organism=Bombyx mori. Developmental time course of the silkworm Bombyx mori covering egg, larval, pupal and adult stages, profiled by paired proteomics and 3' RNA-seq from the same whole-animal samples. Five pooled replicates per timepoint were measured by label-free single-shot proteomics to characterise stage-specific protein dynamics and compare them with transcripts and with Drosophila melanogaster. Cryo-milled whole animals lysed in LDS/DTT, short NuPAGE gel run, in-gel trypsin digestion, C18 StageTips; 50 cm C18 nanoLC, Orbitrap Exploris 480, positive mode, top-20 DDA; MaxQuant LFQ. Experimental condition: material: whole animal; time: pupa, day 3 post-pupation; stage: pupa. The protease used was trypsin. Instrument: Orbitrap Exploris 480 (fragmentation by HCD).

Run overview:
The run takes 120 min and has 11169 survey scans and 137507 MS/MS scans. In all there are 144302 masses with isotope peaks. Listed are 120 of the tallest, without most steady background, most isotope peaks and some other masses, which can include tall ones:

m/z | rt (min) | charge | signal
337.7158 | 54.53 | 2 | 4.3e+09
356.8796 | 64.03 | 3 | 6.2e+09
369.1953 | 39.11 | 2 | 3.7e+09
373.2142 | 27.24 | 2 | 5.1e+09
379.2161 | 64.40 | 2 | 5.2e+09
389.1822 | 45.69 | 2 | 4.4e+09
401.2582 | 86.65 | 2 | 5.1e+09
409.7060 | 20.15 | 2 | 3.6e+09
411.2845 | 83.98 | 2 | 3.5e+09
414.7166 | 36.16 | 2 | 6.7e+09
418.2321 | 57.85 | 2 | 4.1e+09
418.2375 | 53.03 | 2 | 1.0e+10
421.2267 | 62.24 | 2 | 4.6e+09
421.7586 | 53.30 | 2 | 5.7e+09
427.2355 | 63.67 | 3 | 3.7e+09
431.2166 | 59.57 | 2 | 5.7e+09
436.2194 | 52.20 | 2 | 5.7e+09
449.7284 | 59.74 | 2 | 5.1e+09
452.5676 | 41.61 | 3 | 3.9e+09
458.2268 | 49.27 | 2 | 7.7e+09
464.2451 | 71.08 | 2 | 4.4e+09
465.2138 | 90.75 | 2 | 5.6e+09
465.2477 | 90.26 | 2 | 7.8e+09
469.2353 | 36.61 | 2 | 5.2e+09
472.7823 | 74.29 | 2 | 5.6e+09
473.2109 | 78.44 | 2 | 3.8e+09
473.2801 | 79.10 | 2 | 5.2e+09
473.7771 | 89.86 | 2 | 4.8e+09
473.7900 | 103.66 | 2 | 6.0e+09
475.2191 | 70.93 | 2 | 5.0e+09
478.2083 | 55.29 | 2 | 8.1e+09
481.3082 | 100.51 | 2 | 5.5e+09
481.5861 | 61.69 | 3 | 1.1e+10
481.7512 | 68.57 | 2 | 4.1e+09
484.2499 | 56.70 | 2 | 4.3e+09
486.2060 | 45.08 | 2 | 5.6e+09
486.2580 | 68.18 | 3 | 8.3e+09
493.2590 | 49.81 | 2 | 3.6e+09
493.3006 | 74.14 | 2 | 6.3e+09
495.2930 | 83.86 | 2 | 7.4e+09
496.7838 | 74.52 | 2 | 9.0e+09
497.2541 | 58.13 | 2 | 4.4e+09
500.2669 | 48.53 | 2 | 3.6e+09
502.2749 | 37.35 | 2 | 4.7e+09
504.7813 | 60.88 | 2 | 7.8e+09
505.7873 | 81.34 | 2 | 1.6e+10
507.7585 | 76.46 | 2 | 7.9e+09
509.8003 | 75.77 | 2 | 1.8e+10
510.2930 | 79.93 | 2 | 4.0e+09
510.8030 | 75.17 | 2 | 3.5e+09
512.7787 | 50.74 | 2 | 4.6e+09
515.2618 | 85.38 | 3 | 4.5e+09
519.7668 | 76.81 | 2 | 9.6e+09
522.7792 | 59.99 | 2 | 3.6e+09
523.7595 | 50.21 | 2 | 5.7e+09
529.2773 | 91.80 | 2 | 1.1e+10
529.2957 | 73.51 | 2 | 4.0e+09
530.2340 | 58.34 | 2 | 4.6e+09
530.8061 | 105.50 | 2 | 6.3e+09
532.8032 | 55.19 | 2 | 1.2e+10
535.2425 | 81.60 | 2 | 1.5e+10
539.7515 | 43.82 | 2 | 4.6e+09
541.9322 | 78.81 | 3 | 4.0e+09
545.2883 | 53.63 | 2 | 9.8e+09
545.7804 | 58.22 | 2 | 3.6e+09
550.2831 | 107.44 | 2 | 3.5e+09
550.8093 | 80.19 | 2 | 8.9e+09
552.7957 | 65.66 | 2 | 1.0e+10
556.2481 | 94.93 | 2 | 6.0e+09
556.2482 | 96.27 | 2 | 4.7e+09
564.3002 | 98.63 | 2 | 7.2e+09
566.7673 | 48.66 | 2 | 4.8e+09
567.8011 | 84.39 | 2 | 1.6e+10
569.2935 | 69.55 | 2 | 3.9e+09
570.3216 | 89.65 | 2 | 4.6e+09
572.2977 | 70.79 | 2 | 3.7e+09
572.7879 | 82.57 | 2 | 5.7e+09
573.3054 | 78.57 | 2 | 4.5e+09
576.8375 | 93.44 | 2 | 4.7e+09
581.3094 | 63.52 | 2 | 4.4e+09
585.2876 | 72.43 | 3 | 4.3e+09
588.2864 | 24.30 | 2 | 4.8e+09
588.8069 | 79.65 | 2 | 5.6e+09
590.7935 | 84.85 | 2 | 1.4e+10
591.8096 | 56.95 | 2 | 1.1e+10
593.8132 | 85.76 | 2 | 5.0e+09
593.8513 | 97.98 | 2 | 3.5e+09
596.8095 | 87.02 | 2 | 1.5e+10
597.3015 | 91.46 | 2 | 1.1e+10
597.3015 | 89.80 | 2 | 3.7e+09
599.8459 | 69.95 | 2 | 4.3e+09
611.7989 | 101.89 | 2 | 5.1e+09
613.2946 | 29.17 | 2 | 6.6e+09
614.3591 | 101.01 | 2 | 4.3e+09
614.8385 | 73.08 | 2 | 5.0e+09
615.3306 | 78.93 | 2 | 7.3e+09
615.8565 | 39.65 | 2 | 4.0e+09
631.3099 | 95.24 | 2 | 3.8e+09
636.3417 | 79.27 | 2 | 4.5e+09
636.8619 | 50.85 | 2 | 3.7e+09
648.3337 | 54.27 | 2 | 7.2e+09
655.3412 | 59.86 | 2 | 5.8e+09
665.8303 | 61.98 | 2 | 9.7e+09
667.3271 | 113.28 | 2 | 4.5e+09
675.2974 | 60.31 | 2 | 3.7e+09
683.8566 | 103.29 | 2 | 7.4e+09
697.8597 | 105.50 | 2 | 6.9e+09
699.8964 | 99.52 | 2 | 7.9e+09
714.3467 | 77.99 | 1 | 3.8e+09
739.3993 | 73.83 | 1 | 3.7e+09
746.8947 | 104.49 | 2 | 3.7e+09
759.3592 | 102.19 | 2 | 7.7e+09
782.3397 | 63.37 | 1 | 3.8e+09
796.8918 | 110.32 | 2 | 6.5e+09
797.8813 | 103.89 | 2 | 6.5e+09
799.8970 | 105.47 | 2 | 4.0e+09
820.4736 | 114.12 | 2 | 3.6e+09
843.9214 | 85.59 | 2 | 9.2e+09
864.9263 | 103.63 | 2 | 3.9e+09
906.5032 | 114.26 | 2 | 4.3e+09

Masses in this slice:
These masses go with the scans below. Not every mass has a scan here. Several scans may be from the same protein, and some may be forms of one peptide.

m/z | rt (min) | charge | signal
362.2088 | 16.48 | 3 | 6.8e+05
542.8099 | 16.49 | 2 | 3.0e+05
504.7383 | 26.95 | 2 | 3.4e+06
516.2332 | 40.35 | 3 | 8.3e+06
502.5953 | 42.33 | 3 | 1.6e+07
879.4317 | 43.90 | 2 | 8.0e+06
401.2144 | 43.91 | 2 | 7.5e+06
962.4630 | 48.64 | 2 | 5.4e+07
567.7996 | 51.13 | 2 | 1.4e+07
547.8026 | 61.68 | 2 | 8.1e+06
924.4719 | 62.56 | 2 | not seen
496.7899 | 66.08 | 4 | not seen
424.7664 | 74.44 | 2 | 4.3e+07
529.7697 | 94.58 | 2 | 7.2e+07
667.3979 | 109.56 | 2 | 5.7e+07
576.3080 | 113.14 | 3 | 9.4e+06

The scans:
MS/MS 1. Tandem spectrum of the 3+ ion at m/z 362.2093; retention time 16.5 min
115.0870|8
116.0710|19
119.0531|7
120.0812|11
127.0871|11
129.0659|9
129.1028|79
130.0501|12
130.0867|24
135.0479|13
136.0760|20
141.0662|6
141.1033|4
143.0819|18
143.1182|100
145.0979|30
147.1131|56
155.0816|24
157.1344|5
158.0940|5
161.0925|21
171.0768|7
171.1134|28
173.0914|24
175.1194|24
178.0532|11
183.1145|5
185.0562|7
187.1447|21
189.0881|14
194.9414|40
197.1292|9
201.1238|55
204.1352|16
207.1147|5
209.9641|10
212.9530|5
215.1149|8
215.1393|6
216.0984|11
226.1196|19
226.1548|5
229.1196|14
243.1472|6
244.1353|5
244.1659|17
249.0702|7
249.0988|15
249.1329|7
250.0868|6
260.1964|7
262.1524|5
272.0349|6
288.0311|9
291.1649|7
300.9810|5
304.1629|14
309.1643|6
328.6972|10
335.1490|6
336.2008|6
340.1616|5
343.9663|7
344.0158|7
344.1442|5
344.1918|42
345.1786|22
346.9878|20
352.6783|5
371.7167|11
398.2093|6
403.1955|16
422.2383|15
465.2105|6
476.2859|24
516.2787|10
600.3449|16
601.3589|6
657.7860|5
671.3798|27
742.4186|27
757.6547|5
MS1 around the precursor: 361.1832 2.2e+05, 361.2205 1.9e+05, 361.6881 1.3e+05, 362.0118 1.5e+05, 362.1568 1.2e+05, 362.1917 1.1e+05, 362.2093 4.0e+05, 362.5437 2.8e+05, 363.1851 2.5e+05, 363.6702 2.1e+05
Peak annotations: [(129.1028, "y1-H2O"), (130.0867, "y1-NH3"), (143.1182, "a2"), (147.1131, "y1"), (171.1134, "b2"), (226.1548, "y2-H2O"), (244.1659, "y2"), (336.2008, "y6²⁺"), (371.7167, "y7²⁺"), (422.2383, "y8²⁺"), (600.3449, "y5"), (671.3798, "y6"), (742.4186, "y7")]
Leading candidate: AVATAANNKPK
Reliability: 99%
Protein: Eukaryotic translation initiation factor 5 (733088, Q0ZB74)

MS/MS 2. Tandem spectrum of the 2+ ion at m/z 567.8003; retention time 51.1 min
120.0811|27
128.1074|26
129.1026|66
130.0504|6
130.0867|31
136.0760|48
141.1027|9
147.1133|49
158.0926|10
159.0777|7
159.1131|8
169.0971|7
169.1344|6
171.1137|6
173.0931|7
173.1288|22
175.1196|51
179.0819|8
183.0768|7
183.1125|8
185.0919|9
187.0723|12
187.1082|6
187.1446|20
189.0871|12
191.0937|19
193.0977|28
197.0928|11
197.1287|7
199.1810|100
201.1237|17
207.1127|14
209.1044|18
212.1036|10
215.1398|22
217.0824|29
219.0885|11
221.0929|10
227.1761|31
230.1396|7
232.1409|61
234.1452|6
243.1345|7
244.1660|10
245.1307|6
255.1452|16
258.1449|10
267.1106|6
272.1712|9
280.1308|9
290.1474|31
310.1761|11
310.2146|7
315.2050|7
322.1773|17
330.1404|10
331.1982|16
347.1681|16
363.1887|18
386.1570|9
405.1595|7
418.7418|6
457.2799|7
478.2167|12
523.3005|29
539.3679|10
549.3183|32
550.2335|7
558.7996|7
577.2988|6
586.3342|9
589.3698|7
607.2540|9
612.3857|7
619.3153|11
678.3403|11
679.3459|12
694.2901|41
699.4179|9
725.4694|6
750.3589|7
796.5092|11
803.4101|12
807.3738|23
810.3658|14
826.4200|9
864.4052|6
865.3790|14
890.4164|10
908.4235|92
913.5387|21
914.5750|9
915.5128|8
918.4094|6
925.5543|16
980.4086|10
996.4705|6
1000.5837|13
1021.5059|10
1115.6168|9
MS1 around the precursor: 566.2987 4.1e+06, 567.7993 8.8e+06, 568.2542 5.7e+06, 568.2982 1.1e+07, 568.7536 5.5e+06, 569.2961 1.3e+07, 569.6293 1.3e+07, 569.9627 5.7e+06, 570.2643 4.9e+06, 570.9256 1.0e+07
Peak annotations: [(129.1026, "y1-H2O"), (130.0867, "y1-NH3"), (147.1133, "y1"), (199.1810, "a2"), (227.1761, "b2"), (258.1449, "y2-H2O"), (310.2146, "b3-H2O"), (363.1887, "y3"), (478.2167, "y4"), (558.7996, "p-H2O²⁺"), (607.2540, "y5"), (694.2901, "y6"), (807.3738, "y7"), (890.4164, "y8-H2O"), (908.4235, "y8"), (1021.5059, "y9")]
Leading candidate: IITLSEDSEK
Reliability: 99%
Protein: Eukaryotic translation initiation factor 5 (733088, Q0ZB74)

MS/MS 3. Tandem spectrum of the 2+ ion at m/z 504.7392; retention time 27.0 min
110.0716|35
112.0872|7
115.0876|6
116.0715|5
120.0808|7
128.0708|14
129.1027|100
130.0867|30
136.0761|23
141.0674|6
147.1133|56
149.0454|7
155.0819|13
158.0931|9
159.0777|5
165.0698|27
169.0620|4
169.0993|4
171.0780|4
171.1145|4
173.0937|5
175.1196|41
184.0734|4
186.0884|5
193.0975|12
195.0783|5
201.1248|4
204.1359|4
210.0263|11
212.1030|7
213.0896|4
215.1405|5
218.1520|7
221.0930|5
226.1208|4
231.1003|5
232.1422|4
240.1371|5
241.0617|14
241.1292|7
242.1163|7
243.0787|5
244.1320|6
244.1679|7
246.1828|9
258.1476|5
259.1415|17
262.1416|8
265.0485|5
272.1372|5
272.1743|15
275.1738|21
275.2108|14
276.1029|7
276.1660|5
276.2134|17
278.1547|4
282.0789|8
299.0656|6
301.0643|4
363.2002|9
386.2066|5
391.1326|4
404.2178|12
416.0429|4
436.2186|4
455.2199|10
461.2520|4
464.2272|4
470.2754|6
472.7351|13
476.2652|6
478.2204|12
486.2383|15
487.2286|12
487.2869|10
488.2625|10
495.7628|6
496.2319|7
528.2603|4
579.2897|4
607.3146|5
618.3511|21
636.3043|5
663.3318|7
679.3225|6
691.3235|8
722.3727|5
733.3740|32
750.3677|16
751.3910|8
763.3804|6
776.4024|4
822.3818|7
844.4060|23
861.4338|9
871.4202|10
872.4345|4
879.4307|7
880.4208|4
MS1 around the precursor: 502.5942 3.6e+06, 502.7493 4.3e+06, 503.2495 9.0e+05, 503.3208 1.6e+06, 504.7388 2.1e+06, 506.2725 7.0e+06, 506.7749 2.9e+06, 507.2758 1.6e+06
Peak annotations: [(129.1027, "y1-H2O"), (130.0867, "y1-NH3"), (147.1133, "y1"), (201.1248, "y2-NH3"), (212.1030, "b2-CH4SO"), (218.1520, "y2"), (244.1320, "y5-H2O²⁺"), (258.1476, "y3-NH3"), (275.1738, "y3"), (276.1029, "b2"), (386.2066, "y4-H2O"), (391.1326, "b3"), (404.2178, "y4"), (496.2319, "p-NH3²⁺"), (618.3511, "y6"), (733.3740, "y7"), (844.4060, "y8-NH3"), (861.4338, "y8")]
Leading candidate: M[+15.9949]QDLTEGAK
Reliability: 99%
Protein: Eukaryotic translation initiation factor 5 (733088, Q0ZB74)

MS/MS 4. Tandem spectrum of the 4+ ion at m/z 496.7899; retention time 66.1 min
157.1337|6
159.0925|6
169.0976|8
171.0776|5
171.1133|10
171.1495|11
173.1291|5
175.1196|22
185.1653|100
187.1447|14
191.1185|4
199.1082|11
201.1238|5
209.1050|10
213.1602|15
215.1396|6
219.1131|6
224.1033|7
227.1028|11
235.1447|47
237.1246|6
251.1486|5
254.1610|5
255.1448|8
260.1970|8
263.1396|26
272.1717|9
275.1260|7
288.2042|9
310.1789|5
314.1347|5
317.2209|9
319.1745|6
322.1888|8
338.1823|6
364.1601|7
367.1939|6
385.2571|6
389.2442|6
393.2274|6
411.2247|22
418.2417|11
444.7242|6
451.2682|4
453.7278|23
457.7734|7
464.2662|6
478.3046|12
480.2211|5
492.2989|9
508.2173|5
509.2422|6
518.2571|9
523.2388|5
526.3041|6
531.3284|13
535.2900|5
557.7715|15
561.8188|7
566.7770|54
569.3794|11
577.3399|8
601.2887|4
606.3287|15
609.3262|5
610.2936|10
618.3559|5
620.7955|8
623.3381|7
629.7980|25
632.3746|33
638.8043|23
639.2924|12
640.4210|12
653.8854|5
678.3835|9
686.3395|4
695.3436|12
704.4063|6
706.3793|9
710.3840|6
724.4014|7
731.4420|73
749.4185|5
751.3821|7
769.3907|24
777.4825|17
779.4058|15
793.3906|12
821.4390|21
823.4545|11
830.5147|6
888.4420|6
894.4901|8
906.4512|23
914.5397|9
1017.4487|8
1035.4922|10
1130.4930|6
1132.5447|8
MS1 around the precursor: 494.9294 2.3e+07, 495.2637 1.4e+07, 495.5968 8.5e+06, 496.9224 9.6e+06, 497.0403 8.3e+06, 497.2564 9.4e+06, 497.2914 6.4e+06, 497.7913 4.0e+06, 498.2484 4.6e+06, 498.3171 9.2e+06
Peak annotations: [(175.1196, "y1"), (254.1610, "y2-H2O"), (255.1448, "y2-NH3"), (272.1717, "y2"), (385.2571, "y3"), (389.2442, "y7²⁺"), (393.2274, "b4"), (457.7734, "y8²⁺"), (464.2662, "b5"), (492.2989, "p-H2O⁴⁺"), (526.3041, "y9²⁺"), (561.8188, "y10²⁺"), (569.3794, "y5"), (577.3399, "b6"), (618.3559, "y11²⁺"), (640.4210, "y6"), (653.8854, "y12²⁺"), (678.3835, "b7"), (704.4063, "y13²⁺"), (749.4185, "b8"), (777.4825, "y7"), (914.5397, "y8")]
Leading candidate: AALHALTALAHHHAALLPR
Reliability: 90%
Protein: Eukaryotic translation initiation factor 5 (733088, Q0ZB74)

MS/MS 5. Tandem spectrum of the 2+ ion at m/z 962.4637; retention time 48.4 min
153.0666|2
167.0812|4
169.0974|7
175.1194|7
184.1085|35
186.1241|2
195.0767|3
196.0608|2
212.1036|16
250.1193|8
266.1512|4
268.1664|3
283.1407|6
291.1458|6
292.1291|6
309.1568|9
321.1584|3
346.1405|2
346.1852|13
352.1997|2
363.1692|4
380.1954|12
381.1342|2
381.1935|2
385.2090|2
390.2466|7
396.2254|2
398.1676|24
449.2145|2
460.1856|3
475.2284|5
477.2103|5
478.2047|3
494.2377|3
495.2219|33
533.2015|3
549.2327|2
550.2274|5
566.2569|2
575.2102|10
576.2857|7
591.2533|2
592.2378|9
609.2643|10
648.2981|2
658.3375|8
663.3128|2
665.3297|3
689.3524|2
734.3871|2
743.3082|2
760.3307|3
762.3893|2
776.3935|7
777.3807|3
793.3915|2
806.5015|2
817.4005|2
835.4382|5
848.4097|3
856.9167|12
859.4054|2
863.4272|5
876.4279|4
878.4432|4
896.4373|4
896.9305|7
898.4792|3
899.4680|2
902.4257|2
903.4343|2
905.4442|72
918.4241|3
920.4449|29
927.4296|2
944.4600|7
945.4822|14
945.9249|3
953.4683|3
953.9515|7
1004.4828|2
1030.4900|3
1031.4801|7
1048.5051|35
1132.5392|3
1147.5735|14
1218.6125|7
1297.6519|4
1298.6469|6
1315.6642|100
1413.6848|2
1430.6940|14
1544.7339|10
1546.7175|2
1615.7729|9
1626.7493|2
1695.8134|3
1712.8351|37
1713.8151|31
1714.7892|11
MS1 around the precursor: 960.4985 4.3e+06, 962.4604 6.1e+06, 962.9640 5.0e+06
Peak annotations: [(169.0974, "int. PA"), (175.1194, "y1"), (184.1085, "a2"), (195.0767, "b2-NH3"), (212.1036, "b2"), (266.1512, "int. PPA"), (268.1664, "int. PAV"), (283.1407, "int. PAN"), (291.1458, "b3-H2O"), (292.1291, "b3-NH3"), (309.1568, "b3"), (346.1852, "y3"), (352.1997, "a4"), (363.1692, "b4-NH3"), (380.1954, "b4"), (396.2254, "int. PAVQ"), (398.1676, "int. PAND"), (475.2284, "y4"), (477.2103, "b5-NH3"), (494.2377, "b5"), (495.2219, "int. PPAND"), (566.2569, "int. PANDPA"), (591.2533, "b6-H2O"), (592.2378, "b6-NH3"), (609.2643, "b6"), (658.3375, "y13²⁺"), (760.3307, "b8-NH3"), (776.3935, "y7"), (848.4097, "y17-NH3²⁺"), (856.9167, "y17²⁺"), (859.4054, "b9-NH3"), (863.4272, "y8"), (876.4279, "b9"), (896.4373, "y18-H2O²⁺"), (896.9305, "y18-NH3²⁺"), (905.4442, "y18²⁺"), (920.4449, "y9"), (953.4683, "p-H2O²⁺"), (953.9515, "p-NH3²⁺"), (1004.4828, "b10"), (1030.4900, "y10-H2O"), (1031.4801, "y10-NH3"), (1048.5051, "y10"), (1147.5735, "y11"), (1218.6125, "y12"), (1297.6519, "y13-H2O"), (1298.6469, "y13-NH3"), (1315.6642, "y13"), (1430.6940, "y14"), (1544.7339, "y15"), (1615.7729, "y16"), (1695.8134, "y17-NH3"), (1712.8351, "y17")]
Leading candidate: NPPANDPAVQGSSLTEGNR
Reliability: 99%
Protein: Eukaryotic translation initiation factor 5 (733088, Q0ZB74)

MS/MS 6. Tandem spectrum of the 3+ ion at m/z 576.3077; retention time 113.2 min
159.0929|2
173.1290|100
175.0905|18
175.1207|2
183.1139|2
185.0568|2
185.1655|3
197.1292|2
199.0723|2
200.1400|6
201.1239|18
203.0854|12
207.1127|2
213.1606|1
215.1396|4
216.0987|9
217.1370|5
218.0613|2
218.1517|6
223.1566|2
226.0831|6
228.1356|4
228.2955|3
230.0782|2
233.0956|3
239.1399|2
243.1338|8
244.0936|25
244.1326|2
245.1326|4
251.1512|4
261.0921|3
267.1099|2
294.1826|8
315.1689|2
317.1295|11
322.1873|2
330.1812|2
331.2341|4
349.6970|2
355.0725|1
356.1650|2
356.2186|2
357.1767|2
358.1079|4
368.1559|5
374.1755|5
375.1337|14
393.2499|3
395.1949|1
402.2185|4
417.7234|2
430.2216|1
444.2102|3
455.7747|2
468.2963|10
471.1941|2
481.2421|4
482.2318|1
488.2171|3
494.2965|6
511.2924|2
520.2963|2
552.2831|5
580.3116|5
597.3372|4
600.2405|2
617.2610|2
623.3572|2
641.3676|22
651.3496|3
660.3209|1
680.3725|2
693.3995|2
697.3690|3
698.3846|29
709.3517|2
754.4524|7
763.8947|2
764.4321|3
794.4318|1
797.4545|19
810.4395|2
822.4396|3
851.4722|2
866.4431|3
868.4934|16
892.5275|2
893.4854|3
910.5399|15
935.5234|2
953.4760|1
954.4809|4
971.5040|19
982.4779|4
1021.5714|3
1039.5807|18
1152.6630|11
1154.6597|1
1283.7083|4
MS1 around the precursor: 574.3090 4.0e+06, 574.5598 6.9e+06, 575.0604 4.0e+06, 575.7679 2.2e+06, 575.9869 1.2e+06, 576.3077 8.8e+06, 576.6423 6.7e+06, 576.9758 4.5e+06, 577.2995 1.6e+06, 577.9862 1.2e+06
Peak annotations: [(173.1290, "a2"), (183.1139, "b2-H2O"), (185.1655, "int. LV-CO"), (200.1400, "y2-H2O"), (201.1239, "b2"), (213.1606, "int. LV"), (215.1396, "int. LE-CO"), (216.0987, "int. NE-CO"), (217.1370, "int. ML-CO"), (218.1517, "y2"), (223.1566, "int. HL-CO"), (226.0831, "int. NE-H2O"), (228.1356, "int. LN"), (233.0956, "int. EM-CO"), (243.1338, "int. LE"), (244.0936, "int. NE"), (245.1326, "int. ML"), (251.1512, "int. HL"), (261.0921, "int. EM"), (267.1099, "int. EH"), (315.1689, "b3"), (322.1873, "int. HLA"), (331.2341, "y3"), (349.6970, "y6²⁺"), (356.1650, "int. EML-H2O"), (356.2186, "int. LEL"), (357.1767, "int. LNE"), (368.1559, "int. TEH"), (374.1755, "int. EML"), (375.1337, "int. NEM"), (444.2102, "b4"), (455.7747, "y8²⁺"), (468.2963, "y4"), (481.2421, "int. TEHL"), (488.2171, "int. LNEM"), (511.2924, "y9-H2O²⁺"), (520.2963, "y9²⁺"), (580.3116, "y5-NH3"), (597.3372, "y5"), (680.3725, "y6-H2O"), (698.3846, "y6"), (763.8947, "y13²⁺"), (797.4545, "y7"), (892.5275, "y8-H2O"), (910.5399, "y8"), (1021.5714, "y9-H2O"), (1039.5807, "y9"), (1152.6630, "y10"), (1283.7083, "y11")]
Leading candidate: SLNEMLELVTEHLAK
Reliability: 99%
Protein: Galactokinase (101745110, A0A8R1WNU6)

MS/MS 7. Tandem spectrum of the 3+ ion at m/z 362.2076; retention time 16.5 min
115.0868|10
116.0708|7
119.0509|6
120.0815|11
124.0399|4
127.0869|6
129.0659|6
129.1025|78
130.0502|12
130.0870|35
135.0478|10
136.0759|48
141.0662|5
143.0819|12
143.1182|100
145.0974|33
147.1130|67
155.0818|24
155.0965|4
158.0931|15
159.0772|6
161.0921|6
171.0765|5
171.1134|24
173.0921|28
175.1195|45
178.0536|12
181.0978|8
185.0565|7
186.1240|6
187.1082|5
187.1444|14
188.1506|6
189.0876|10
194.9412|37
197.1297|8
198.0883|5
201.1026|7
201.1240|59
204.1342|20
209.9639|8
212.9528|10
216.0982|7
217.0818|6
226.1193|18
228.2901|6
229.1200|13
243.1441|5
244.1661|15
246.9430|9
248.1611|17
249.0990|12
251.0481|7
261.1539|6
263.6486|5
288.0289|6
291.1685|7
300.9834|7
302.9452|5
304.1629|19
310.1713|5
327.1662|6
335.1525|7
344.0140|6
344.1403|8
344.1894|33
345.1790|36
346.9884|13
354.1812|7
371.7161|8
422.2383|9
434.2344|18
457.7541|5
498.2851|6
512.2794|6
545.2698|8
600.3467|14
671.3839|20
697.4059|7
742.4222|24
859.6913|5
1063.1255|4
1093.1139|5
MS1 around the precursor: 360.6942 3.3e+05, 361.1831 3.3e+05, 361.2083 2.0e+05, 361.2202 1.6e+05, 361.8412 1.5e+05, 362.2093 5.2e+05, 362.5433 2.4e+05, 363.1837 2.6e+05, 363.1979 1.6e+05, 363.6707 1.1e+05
The same precursor as scan 1 and at about the same time. Recurring here: that scan's b2, y1, y2, y5, y6, y7, y7²⁺ and y8²⁺.
Peak annotations: [(129.1025, "y1-H2O"), (130.0870, "y1-NH3"), (143.1182, "a2"), (147.1130, "y1"), (171.1134, "b2"), (244.1661, "y2"), (371.7161, "y7²⁺"), (422.2383, "y8²⁺"), (457.7541, "y9²⁺"), (498.2851, "y10-H2O²⁺"), (600.3467, "y5"), (671.3839, "y6"), (742.4222, "y7")]
Leading candidate: AVATAANNKPK
Reliability: 99%
Protein: Eukaryotic translation initiation factor 5 (733088, Q0ZB74)

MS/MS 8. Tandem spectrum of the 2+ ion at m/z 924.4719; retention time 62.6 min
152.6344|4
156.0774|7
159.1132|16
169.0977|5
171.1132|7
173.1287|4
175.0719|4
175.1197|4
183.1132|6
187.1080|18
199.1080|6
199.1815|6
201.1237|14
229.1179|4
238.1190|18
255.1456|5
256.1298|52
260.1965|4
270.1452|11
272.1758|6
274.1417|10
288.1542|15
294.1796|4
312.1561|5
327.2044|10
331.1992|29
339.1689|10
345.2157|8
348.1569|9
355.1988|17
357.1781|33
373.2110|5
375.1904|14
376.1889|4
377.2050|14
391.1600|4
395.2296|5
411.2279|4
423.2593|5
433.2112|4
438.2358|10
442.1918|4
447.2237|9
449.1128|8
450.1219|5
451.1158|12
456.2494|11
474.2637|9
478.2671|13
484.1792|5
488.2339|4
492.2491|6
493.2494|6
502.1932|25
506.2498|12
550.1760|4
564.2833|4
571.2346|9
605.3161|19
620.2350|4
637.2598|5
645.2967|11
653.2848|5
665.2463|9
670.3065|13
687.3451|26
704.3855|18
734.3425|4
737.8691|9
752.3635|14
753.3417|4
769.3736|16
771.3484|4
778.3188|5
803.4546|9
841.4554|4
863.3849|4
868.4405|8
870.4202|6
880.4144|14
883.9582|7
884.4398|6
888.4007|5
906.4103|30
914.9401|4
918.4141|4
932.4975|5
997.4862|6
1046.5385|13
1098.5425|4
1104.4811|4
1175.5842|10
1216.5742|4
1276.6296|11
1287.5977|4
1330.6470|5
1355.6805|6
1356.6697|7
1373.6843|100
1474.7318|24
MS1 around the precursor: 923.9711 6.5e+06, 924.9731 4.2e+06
Peak annotations: [(159.1132, "a2"), (169.0977, "b2-H2O"), (171.1132, "int. TP-CO"), (173.1287, "int. VT-CO"), (175.0719, "int. SS"), (183.1132, "int. VT-H2O"), (187.1080, "b2"), (199.1080, "int. TP"), (201.1237, "int. VT"), (229.1179, "int. EV"), (256.1298, "b3-H2O"), (270.1452, "int. SVT-H2O"), (274.1417, "b3"), (288.1542, "int. SVT"), (345.2157, "a4"), (355.1988, "b4-H2O"), (373.2110, "b4"), (375.1904, "int. SSVT"), (377.2050, "y3"), (442.1918, "int. PTEN"), (456.2494, "b5-H2O"), (474.2637, "b5"), (488.2339, "y4-H2O"), (506.2498, "y4"), (571.2346, "int. PTENE"), (605.3161, "y5"), (670.3065, "int. PTENEV"), (687.3451, "y12²⁺"), (704.3855, "y6"), (737.8691, "y13²⁺"), (803.4546, "y7"), (932.4975, "y8"), (1046.5385, "y9"), (1175.5842, "y10"), (1276.6296, "y11"), (1355.6805, "y12-H2O"), (1356.6697, "y12-NH3"), (1373.6843, "y12"), (1474.7318, "y13")]
Leading candidate: VSSVTPTENEVVVETEK at M+1
Reliability: 99%
Protein: FAD dependent oxidoreductase domain-containing protein (A0A8R1WMU2)

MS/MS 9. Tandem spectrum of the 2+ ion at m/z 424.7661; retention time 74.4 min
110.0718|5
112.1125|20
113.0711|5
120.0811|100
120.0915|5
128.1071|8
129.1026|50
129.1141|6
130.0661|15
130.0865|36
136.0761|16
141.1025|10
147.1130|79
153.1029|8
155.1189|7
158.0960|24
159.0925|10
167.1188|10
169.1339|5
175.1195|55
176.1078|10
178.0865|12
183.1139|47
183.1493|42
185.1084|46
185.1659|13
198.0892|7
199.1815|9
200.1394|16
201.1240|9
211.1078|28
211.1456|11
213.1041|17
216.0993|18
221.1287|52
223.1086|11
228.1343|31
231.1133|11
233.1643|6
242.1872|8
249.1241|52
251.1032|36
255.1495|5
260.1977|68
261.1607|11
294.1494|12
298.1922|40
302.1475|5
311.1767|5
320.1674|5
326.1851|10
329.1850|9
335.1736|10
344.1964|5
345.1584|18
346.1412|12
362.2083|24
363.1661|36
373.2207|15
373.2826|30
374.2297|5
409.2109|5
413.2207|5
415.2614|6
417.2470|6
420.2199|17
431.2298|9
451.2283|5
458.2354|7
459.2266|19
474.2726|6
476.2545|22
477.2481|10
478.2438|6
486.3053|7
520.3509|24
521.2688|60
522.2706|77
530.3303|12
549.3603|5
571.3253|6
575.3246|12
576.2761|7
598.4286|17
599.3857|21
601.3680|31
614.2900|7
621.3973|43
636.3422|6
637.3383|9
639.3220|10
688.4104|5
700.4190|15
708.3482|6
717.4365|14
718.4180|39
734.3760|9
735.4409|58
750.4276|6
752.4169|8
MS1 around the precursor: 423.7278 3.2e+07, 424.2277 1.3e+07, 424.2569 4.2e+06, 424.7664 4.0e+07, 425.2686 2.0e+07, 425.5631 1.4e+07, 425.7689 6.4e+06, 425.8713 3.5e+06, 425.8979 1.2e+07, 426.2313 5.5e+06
Peak annotations: [(120.0811, "immonium F"), (129.1026, "y1-H2O"), (130.0865, "y1-NH3"), (147.1130, "y1"), (200.1394, "a2"), (211.1078, "b2-NH3"), (228.1343, "b2"), (242.1872, "y2-H2O"), (260.1977, "y2"), (311.1767, "b3-H2O"), (329.1850, "b3"), (344.1964, "int. TFI-H2O"), (345.1584, "int. NTF-H2O"), (362.2083, "int. TFI"), (363.1661, "int. NTF"), (373.2826, "y3"), (458.2354, "b4-H2O"), (459.2266, "b4-NH3"), (476.2545, "b4"), (520.3509, "y4"), (571.3253, "b5-H2O"), (621.3973, "y5"), (717.4365, "y6-H2O"), (718.4180, "y6-NH3"), (735.4409, "y6")]
Leading candidate: LNTFILK
Reliability: 99%
Protein: Eukaryotic translation initiation factor 5 (733088, Q0ZB74)

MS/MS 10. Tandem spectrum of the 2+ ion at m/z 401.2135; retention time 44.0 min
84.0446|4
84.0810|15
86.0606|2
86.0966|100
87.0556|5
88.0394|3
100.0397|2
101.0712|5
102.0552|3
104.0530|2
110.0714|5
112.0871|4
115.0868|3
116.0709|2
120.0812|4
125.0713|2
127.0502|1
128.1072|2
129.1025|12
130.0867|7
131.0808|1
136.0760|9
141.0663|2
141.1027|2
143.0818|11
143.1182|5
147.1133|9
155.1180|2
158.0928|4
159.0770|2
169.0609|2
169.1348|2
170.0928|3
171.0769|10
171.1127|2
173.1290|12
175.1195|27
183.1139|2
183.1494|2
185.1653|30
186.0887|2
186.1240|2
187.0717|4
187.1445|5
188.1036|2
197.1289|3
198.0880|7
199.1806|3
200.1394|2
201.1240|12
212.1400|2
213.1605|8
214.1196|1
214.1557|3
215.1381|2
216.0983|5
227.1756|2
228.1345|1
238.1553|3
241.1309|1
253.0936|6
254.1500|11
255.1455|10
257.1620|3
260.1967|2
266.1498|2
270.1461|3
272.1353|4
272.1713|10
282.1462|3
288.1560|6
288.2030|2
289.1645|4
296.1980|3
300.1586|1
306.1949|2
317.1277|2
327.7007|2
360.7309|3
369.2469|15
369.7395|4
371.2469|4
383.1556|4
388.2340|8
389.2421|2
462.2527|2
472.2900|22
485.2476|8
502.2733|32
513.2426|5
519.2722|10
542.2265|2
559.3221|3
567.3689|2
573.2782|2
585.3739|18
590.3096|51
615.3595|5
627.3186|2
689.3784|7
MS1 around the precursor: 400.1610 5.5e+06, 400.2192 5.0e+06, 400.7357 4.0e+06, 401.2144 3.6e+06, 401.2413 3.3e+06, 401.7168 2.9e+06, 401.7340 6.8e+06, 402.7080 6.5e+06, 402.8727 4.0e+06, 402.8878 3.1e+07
Peak annotations: [(86.0966, "immonium L/I"), (87.0556, "immonium N"), (100.0397, "b1"), (112.0871, "immonium R-NH3"), (158.0928, "y1-NH3"), (159.0770, "a2"), (169.0609, "b2-H2O"), (175.1195, "y1"), (187.0717, "b2"), (272.1353, "y2-NH3"), (282.1462, "b3-H2O"), (289.1645, "y2"), (300.1586, "b3"), (388.2340, "y3"), (485.2476, "y4-NH3"), (502.2733, "y4"), (615.3595, "y5"), (627.3186, "b6")]
Leading candidate: [+42.0106]-GSLNVNR
Reliability: 98%
Protein: Eukaryotic translation initiation factor 5 (733088, Q0ZB74)

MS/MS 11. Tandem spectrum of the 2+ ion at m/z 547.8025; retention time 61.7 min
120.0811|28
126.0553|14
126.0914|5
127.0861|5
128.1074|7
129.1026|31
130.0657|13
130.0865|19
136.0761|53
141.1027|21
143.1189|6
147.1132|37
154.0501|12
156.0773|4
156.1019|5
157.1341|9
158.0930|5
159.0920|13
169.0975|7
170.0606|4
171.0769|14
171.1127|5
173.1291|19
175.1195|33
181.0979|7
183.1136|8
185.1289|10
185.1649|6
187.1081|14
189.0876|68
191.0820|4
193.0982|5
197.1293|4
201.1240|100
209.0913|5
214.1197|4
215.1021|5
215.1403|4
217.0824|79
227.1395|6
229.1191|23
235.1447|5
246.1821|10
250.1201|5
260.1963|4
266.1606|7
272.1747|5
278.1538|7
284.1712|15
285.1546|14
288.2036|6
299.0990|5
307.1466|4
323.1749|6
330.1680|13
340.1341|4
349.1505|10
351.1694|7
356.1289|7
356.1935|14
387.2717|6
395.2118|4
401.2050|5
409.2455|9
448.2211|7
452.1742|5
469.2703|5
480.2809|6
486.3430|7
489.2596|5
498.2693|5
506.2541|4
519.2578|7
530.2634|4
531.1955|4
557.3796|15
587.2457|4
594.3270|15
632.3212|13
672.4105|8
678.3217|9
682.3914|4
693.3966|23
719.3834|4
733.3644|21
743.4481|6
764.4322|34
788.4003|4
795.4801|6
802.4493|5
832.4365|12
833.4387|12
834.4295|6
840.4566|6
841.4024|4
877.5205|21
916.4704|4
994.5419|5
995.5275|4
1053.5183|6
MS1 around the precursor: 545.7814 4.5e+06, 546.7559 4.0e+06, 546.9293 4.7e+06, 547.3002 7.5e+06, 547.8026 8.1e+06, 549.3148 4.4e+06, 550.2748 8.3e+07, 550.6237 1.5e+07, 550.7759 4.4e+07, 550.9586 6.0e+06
Peak annotations: [(129.1026, "y1-H2O"), (130.0865, "y1-NH3"), (136.0761, "immonium Y"), (147.1132, "y1"), (189.0876, "a2"), (217.0824, "b2"), (246.1821, "y2"), (285.1546, "int. AVN"), (330.1680, "b3"), (349.1505, "int. NAY"), (356.1935, "int. AVNA"), (401.2050, "b4"), (409.2455, "y3"), (448.2211, "int. VNAY"), (480.2809, "y4"), (594.3270, "y5"), (693.3966, "y6"), (764.4322, "y7"), (877.5205, "y8")]
Leading candidate: SELAVNAYVK at M+1
Reliability: 99%
Protein: FAD dependent oxidoreductase domain-containing protein (A0A8R1WMU2)

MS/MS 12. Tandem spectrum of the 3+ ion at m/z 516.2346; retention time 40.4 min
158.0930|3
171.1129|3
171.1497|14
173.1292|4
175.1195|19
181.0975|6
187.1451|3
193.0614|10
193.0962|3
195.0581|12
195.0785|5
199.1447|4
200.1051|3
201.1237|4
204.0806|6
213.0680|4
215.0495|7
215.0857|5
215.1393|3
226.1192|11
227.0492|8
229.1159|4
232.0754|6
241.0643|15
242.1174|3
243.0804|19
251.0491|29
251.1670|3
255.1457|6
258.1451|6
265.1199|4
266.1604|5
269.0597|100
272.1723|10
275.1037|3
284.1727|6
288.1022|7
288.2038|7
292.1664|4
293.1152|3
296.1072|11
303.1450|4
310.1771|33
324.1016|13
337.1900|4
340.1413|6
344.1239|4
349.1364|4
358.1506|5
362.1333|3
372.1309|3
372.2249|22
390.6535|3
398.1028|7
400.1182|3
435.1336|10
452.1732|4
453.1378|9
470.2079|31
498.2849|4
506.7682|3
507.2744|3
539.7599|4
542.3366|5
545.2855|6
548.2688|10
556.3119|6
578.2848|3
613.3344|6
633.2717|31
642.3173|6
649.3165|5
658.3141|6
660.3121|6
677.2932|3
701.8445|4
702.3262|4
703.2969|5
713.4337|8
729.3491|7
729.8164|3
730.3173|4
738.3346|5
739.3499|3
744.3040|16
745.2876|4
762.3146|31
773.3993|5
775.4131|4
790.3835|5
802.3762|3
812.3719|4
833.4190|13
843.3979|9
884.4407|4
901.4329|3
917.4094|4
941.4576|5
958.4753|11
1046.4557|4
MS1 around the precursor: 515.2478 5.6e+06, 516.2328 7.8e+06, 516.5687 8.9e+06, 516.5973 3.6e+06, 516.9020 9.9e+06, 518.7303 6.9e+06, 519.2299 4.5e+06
Peak annotations: [(204.0806, "a2"), (232.0754, "b2"), (266.1604, "y2-H2O"), (284.1727, "y2"), (539.7599, "y9-NH3²⁺"), (545.2855, "y4"), (548.2688, "y9²⁺"), (649.3165, "y11-H2O²⁺"), (658.3141, "y11²⁺"), (660.3121, "y5"), (729.8164, "y12-NH3²⁺"), (730.3173, "y12-NH3²⁺ M+1"), (738.3346, "y12²⁺"), (773.3993, "y6"), (941.4576, "y8-NH3"), (958.4753, "y8")]
Leading candidate: AC[+57.0215]GYHGQLDFNHK
Reliability: 90%
Protein: Eukaryotic translation initiation factor 5 (733088, Q0ZB74)

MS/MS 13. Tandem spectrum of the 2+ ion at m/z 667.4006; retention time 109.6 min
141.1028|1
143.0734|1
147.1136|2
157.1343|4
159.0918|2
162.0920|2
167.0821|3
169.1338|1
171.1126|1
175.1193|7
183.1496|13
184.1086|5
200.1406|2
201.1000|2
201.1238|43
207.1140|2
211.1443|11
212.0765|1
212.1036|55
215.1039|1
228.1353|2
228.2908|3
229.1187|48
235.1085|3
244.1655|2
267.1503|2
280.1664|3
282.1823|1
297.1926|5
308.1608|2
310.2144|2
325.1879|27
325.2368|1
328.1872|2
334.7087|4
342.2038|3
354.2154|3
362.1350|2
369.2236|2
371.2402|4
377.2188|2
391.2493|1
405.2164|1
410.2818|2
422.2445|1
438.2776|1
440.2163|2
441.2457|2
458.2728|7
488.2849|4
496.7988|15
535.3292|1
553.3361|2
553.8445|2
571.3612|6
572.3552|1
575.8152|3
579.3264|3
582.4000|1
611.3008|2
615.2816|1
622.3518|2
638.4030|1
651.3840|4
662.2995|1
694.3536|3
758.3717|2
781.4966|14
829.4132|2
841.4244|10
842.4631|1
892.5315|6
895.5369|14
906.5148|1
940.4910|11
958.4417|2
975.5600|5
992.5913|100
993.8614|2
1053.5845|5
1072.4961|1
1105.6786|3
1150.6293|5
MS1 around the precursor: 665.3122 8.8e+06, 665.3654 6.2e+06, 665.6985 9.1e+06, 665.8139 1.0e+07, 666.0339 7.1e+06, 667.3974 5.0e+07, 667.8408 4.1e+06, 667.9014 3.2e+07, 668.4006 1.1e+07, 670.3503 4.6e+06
Peak annotations: [(175.1193, "y1"), (183.1496, "int. LP-CO"), (184.1086, "int. PN-CO"), (200.1406, "int. NL-CO"), (201.1238, "a2"), (211.1443, "int. LP"), (212.1036, "int. PN"), (228.1353, "int. NL"), (229.1187, "b2"), (325.1879, "int. LPN"), (334.7087, "y6²⁺"), (342.2038, "b3"), (354.2154, "y3-NH3"), (371.2402, "y3"), (391.2493, "y7²⁺"), (441.2457, "y4-NH3"), (458.2728, "y4"), (488.2849, "y9-NH3²⁺"), (496.7988, "y9²⁺"), (553.3361, "y10²⁺"), (571.3612, "y5"), (651.3840, "y6-NH3"), (781.4966, "y7"), (895.5369, "y8"), (975.5600, "y9-NH3"), (992.5913, "y9"), (1105.6786, "y10")]
Leading candidate: DLLPNLPISPVR
Reliability: 90%
Protein: FAD dependent oxidoreductase domain-containing protein (A0A8R1WMU2)

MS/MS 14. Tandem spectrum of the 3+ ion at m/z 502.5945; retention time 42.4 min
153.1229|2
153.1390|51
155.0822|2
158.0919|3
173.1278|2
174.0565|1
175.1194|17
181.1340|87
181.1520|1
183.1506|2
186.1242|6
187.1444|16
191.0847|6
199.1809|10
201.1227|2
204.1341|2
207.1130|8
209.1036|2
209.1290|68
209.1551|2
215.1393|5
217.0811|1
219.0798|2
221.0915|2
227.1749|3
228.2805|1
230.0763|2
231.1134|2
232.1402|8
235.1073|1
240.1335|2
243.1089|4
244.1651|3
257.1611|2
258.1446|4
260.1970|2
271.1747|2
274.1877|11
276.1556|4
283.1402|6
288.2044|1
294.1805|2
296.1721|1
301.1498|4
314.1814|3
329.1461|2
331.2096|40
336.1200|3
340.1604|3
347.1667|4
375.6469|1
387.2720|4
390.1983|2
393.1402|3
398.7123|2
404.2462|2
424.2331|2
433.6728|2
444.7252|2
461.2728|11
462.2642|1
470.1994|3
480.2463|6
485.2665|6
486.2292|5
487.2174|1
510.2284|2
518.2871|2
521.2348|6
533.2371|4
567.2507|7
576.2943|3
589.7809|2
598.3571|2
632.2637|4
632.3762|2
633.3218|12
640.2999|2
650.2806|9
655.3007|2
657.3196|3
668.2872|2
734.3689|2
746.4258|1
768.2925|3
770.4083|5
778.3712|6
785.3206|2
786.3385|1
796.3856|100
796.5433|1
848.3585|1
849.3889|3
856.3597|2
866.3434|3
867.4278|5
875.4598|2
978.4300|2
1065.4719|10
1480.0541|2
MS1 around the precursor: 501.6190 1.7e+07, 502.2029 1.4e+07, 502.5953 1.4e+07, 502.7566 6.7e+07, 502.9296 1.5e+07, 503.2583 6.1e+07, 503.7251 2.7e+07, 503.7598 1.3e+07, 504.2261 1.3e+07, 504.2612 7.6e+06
Against scan 2, this peptide measures about 371.18 Da heavier. Recurring here: scan 2's b2. Shifted by that mass: scan 2's y1 to 518.2871 (y4 here), y3 to 734.3689 (y6 here), y4 to 849.3889 (y7 here), y5 to 978.4300 (y8 here), y6 to 1065.4719 (y9 here).
Peak annotations: [(199.1809, "a2"), (227.1749, "b2"), (258.1446, "y2-H2O"), (276.1556, "y2"), (390.1983, "y3"), (518.2871, "y4"), (533.2371, "y9²⁺"), (589.7809, "y10²⁺"), (640.2999, "y11²⁺"), (734.3689, "y6"), (849.3889, "y7"), (978.4300, "y8"), (1065.4719, "y9")]
Leading candidate: IITLSEDSEKNEK
Reliability: 90%
Protein: Eukaryotic translation initiation factor 5 (733088, Q0ZB74)

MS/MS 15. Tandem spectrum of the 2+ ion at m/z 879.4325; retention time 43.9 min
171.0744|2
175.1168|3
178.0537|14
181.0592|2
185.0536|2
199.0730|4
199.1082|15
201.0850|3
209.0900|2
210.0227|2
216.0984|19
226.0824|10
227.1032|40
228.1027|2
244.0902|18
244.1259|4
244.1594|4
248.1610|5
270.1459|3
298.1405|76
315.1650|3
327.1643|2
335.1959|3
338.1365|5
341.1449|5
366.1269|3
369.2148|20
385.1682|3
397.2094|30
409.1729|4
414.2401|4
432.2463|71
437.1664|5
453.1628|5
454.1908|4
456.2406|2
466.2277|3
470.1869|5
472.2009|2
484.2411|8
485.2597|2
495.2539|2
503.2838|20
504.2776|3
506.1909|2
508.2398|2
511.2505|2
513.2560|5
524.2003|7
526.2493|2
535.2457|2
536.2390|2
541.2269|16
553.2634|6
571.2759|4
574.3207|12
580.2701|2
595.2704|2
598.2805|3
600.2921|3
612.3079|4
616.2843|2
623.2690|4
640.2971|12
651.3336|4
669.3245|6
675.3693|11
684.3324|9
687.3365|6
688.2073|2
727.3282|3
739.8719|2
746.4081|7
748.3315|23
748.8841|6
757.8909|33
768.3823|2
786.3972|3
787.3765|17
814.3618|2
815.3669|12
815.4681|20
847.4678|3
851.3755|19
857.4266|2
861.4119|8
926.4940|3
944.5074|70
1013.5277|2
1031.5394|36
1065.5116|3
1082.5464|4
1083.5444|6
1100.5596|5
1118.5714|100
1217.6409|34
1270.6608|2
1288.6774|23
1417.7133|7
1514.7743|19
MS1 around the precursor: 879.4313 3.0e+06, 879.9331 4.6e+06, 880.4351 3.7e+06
Peak annotations: [(199.1082, "int. PT"), (216.0984, "a2"), (226.0824, "b2-H2O"), (227.1032, "int. EP"), (244.0902, "b2"), (248.1610, "y2"), (270.1459, "int. PTA"), (298.1405, "int. PEA"), (315.1650, "int. ATAA"), (327.1643, "int. AAPS"), (335.1959, "y3"), (341.1449, "b3"), (397.2094, "int. PEAV"), (414.2401, "y4-H2O"), (432.2463, "y4"), (453.1628, "b4-NH3"), (470.1869, "b4"), (484.2411, "int. PEAVS"), (503.2838, "y5"), (524.2003, "b5-NH3"), (541.2269, "b5"), (571.2759, "int. PEAVSS"), (574.3207, "y6"), (623.2690, "b6-NH3"), (640.2971, "b6"), (675.3693, "y7"), (727.3282, "b7"), (746.4081, "y8"), (748.8841, "y16-H2O²⁺"), (757.8909, "y16²⁺"), (814.3618, "b8"), (926.4940, "y10-H2O"), (944.5074, "y10"), (1013.5277, "y11-H2O"), (1031.5394, "y11"), (1100.5596, "y12-H2O"), (1118.5714, "y12"), (1217.6409, "y13"), (1270.6608, "y14-H2O"), (1288.6774, "y14"), (1417.7133, "y15"), (1514.7743, "y16")]
Leading candidate: NEPEAVSSPTATAAPSTK
Reliability: 99%
Protein: Eukaryotic translation initiation factor 5 (733088, Q0ZB74)

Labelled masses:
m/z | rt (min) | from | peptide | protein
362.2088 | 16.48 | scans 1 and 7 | AVATAANNKPK | Eukaryotic translation initiation factor 5 (Q0ZB74)
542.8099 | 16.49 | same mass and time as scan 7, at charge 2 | AVATAANNKPK | Eukaryotic translation initiation factor 5 (Q0ZB74)
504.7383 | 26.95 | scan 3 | M[+15.9949]QDLTEGAK | Eukaryotic translation initiation factor 5 (Q0ZB74)
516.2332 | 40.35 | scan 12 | AC[+57.0215]GYHGQLDFNHK | Eukaryotic translation initiation factor 5 (Q0ZB74)
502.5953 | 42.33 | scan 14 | IITLSEDSEKNEK | Eukaryotic translation initiation factor 5 (Q0ZB74)
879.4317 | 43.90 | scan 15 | NEPEAVSSPTATAAPSTK | Eukaryotic translation initiation factor 5 (Q0ZB74)
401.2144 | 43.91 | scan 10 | [+42.0106]-GSLNVNR | Eukaryotic translation initiation factor 5 (Q0ZB74)
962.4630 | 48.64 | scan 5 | NPPANDPAVQGSSLTEGNR | Eukaryotic translation initiation factor 5 (Q0ZB74)
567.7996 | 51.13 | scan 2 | IITLSEDSEK | Eukaryotic translation initiation factor 5 (Q0ZB74)
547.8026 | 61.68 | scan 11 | SELAVNAYVK at M+1 | FAD dependent oxidoreductase domain-containing protein (A0A8R1WMU2)
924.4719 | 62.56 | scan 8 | VSSVTPTENEVVVETEK at M+1 | FAD dependent oxidoreductase domain-containing protein (A0A8R1WMU2)
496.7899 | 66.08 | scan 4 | AALHALTALAHHHAALLPR | Eukaryotic translation initiation factor 5 (Q0ZB74)
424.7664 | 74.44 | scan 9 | LNTFILK | Eukaryotic translation initiation factor 5 (Q0ZB74)
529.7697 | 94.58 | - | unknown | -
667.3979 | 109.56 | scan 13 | DLLPNLPISPVR | FAD dependent oxidoreductase domain-containing protein (A0A8R1WMU2)
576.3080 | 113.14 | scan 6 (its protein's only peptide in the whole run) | SLNEMLELVTEHLAK | Galactokinase (A0A8R1WNU6) (rests on one peptide)

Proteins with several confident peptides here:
- Scans 1, 2, 3, 4, 5, 7, 9, 10, 12, 14 and 15: 10 peptides of Eukaryotic translation initiation factor 5 (733088, Q0ZB74). These scans cover residues 2-8, 125-163, 192-209, 240-261, 340-358 and 440-450 of its 463 residues.
- Scans 8, 11 and 13: 3 peptides of FAD dependent oxidoreductase domain-containing protein (A0A8R1WMU2). These scans cover residues 147-156, 171-187 and 205-216 of its 369 residues.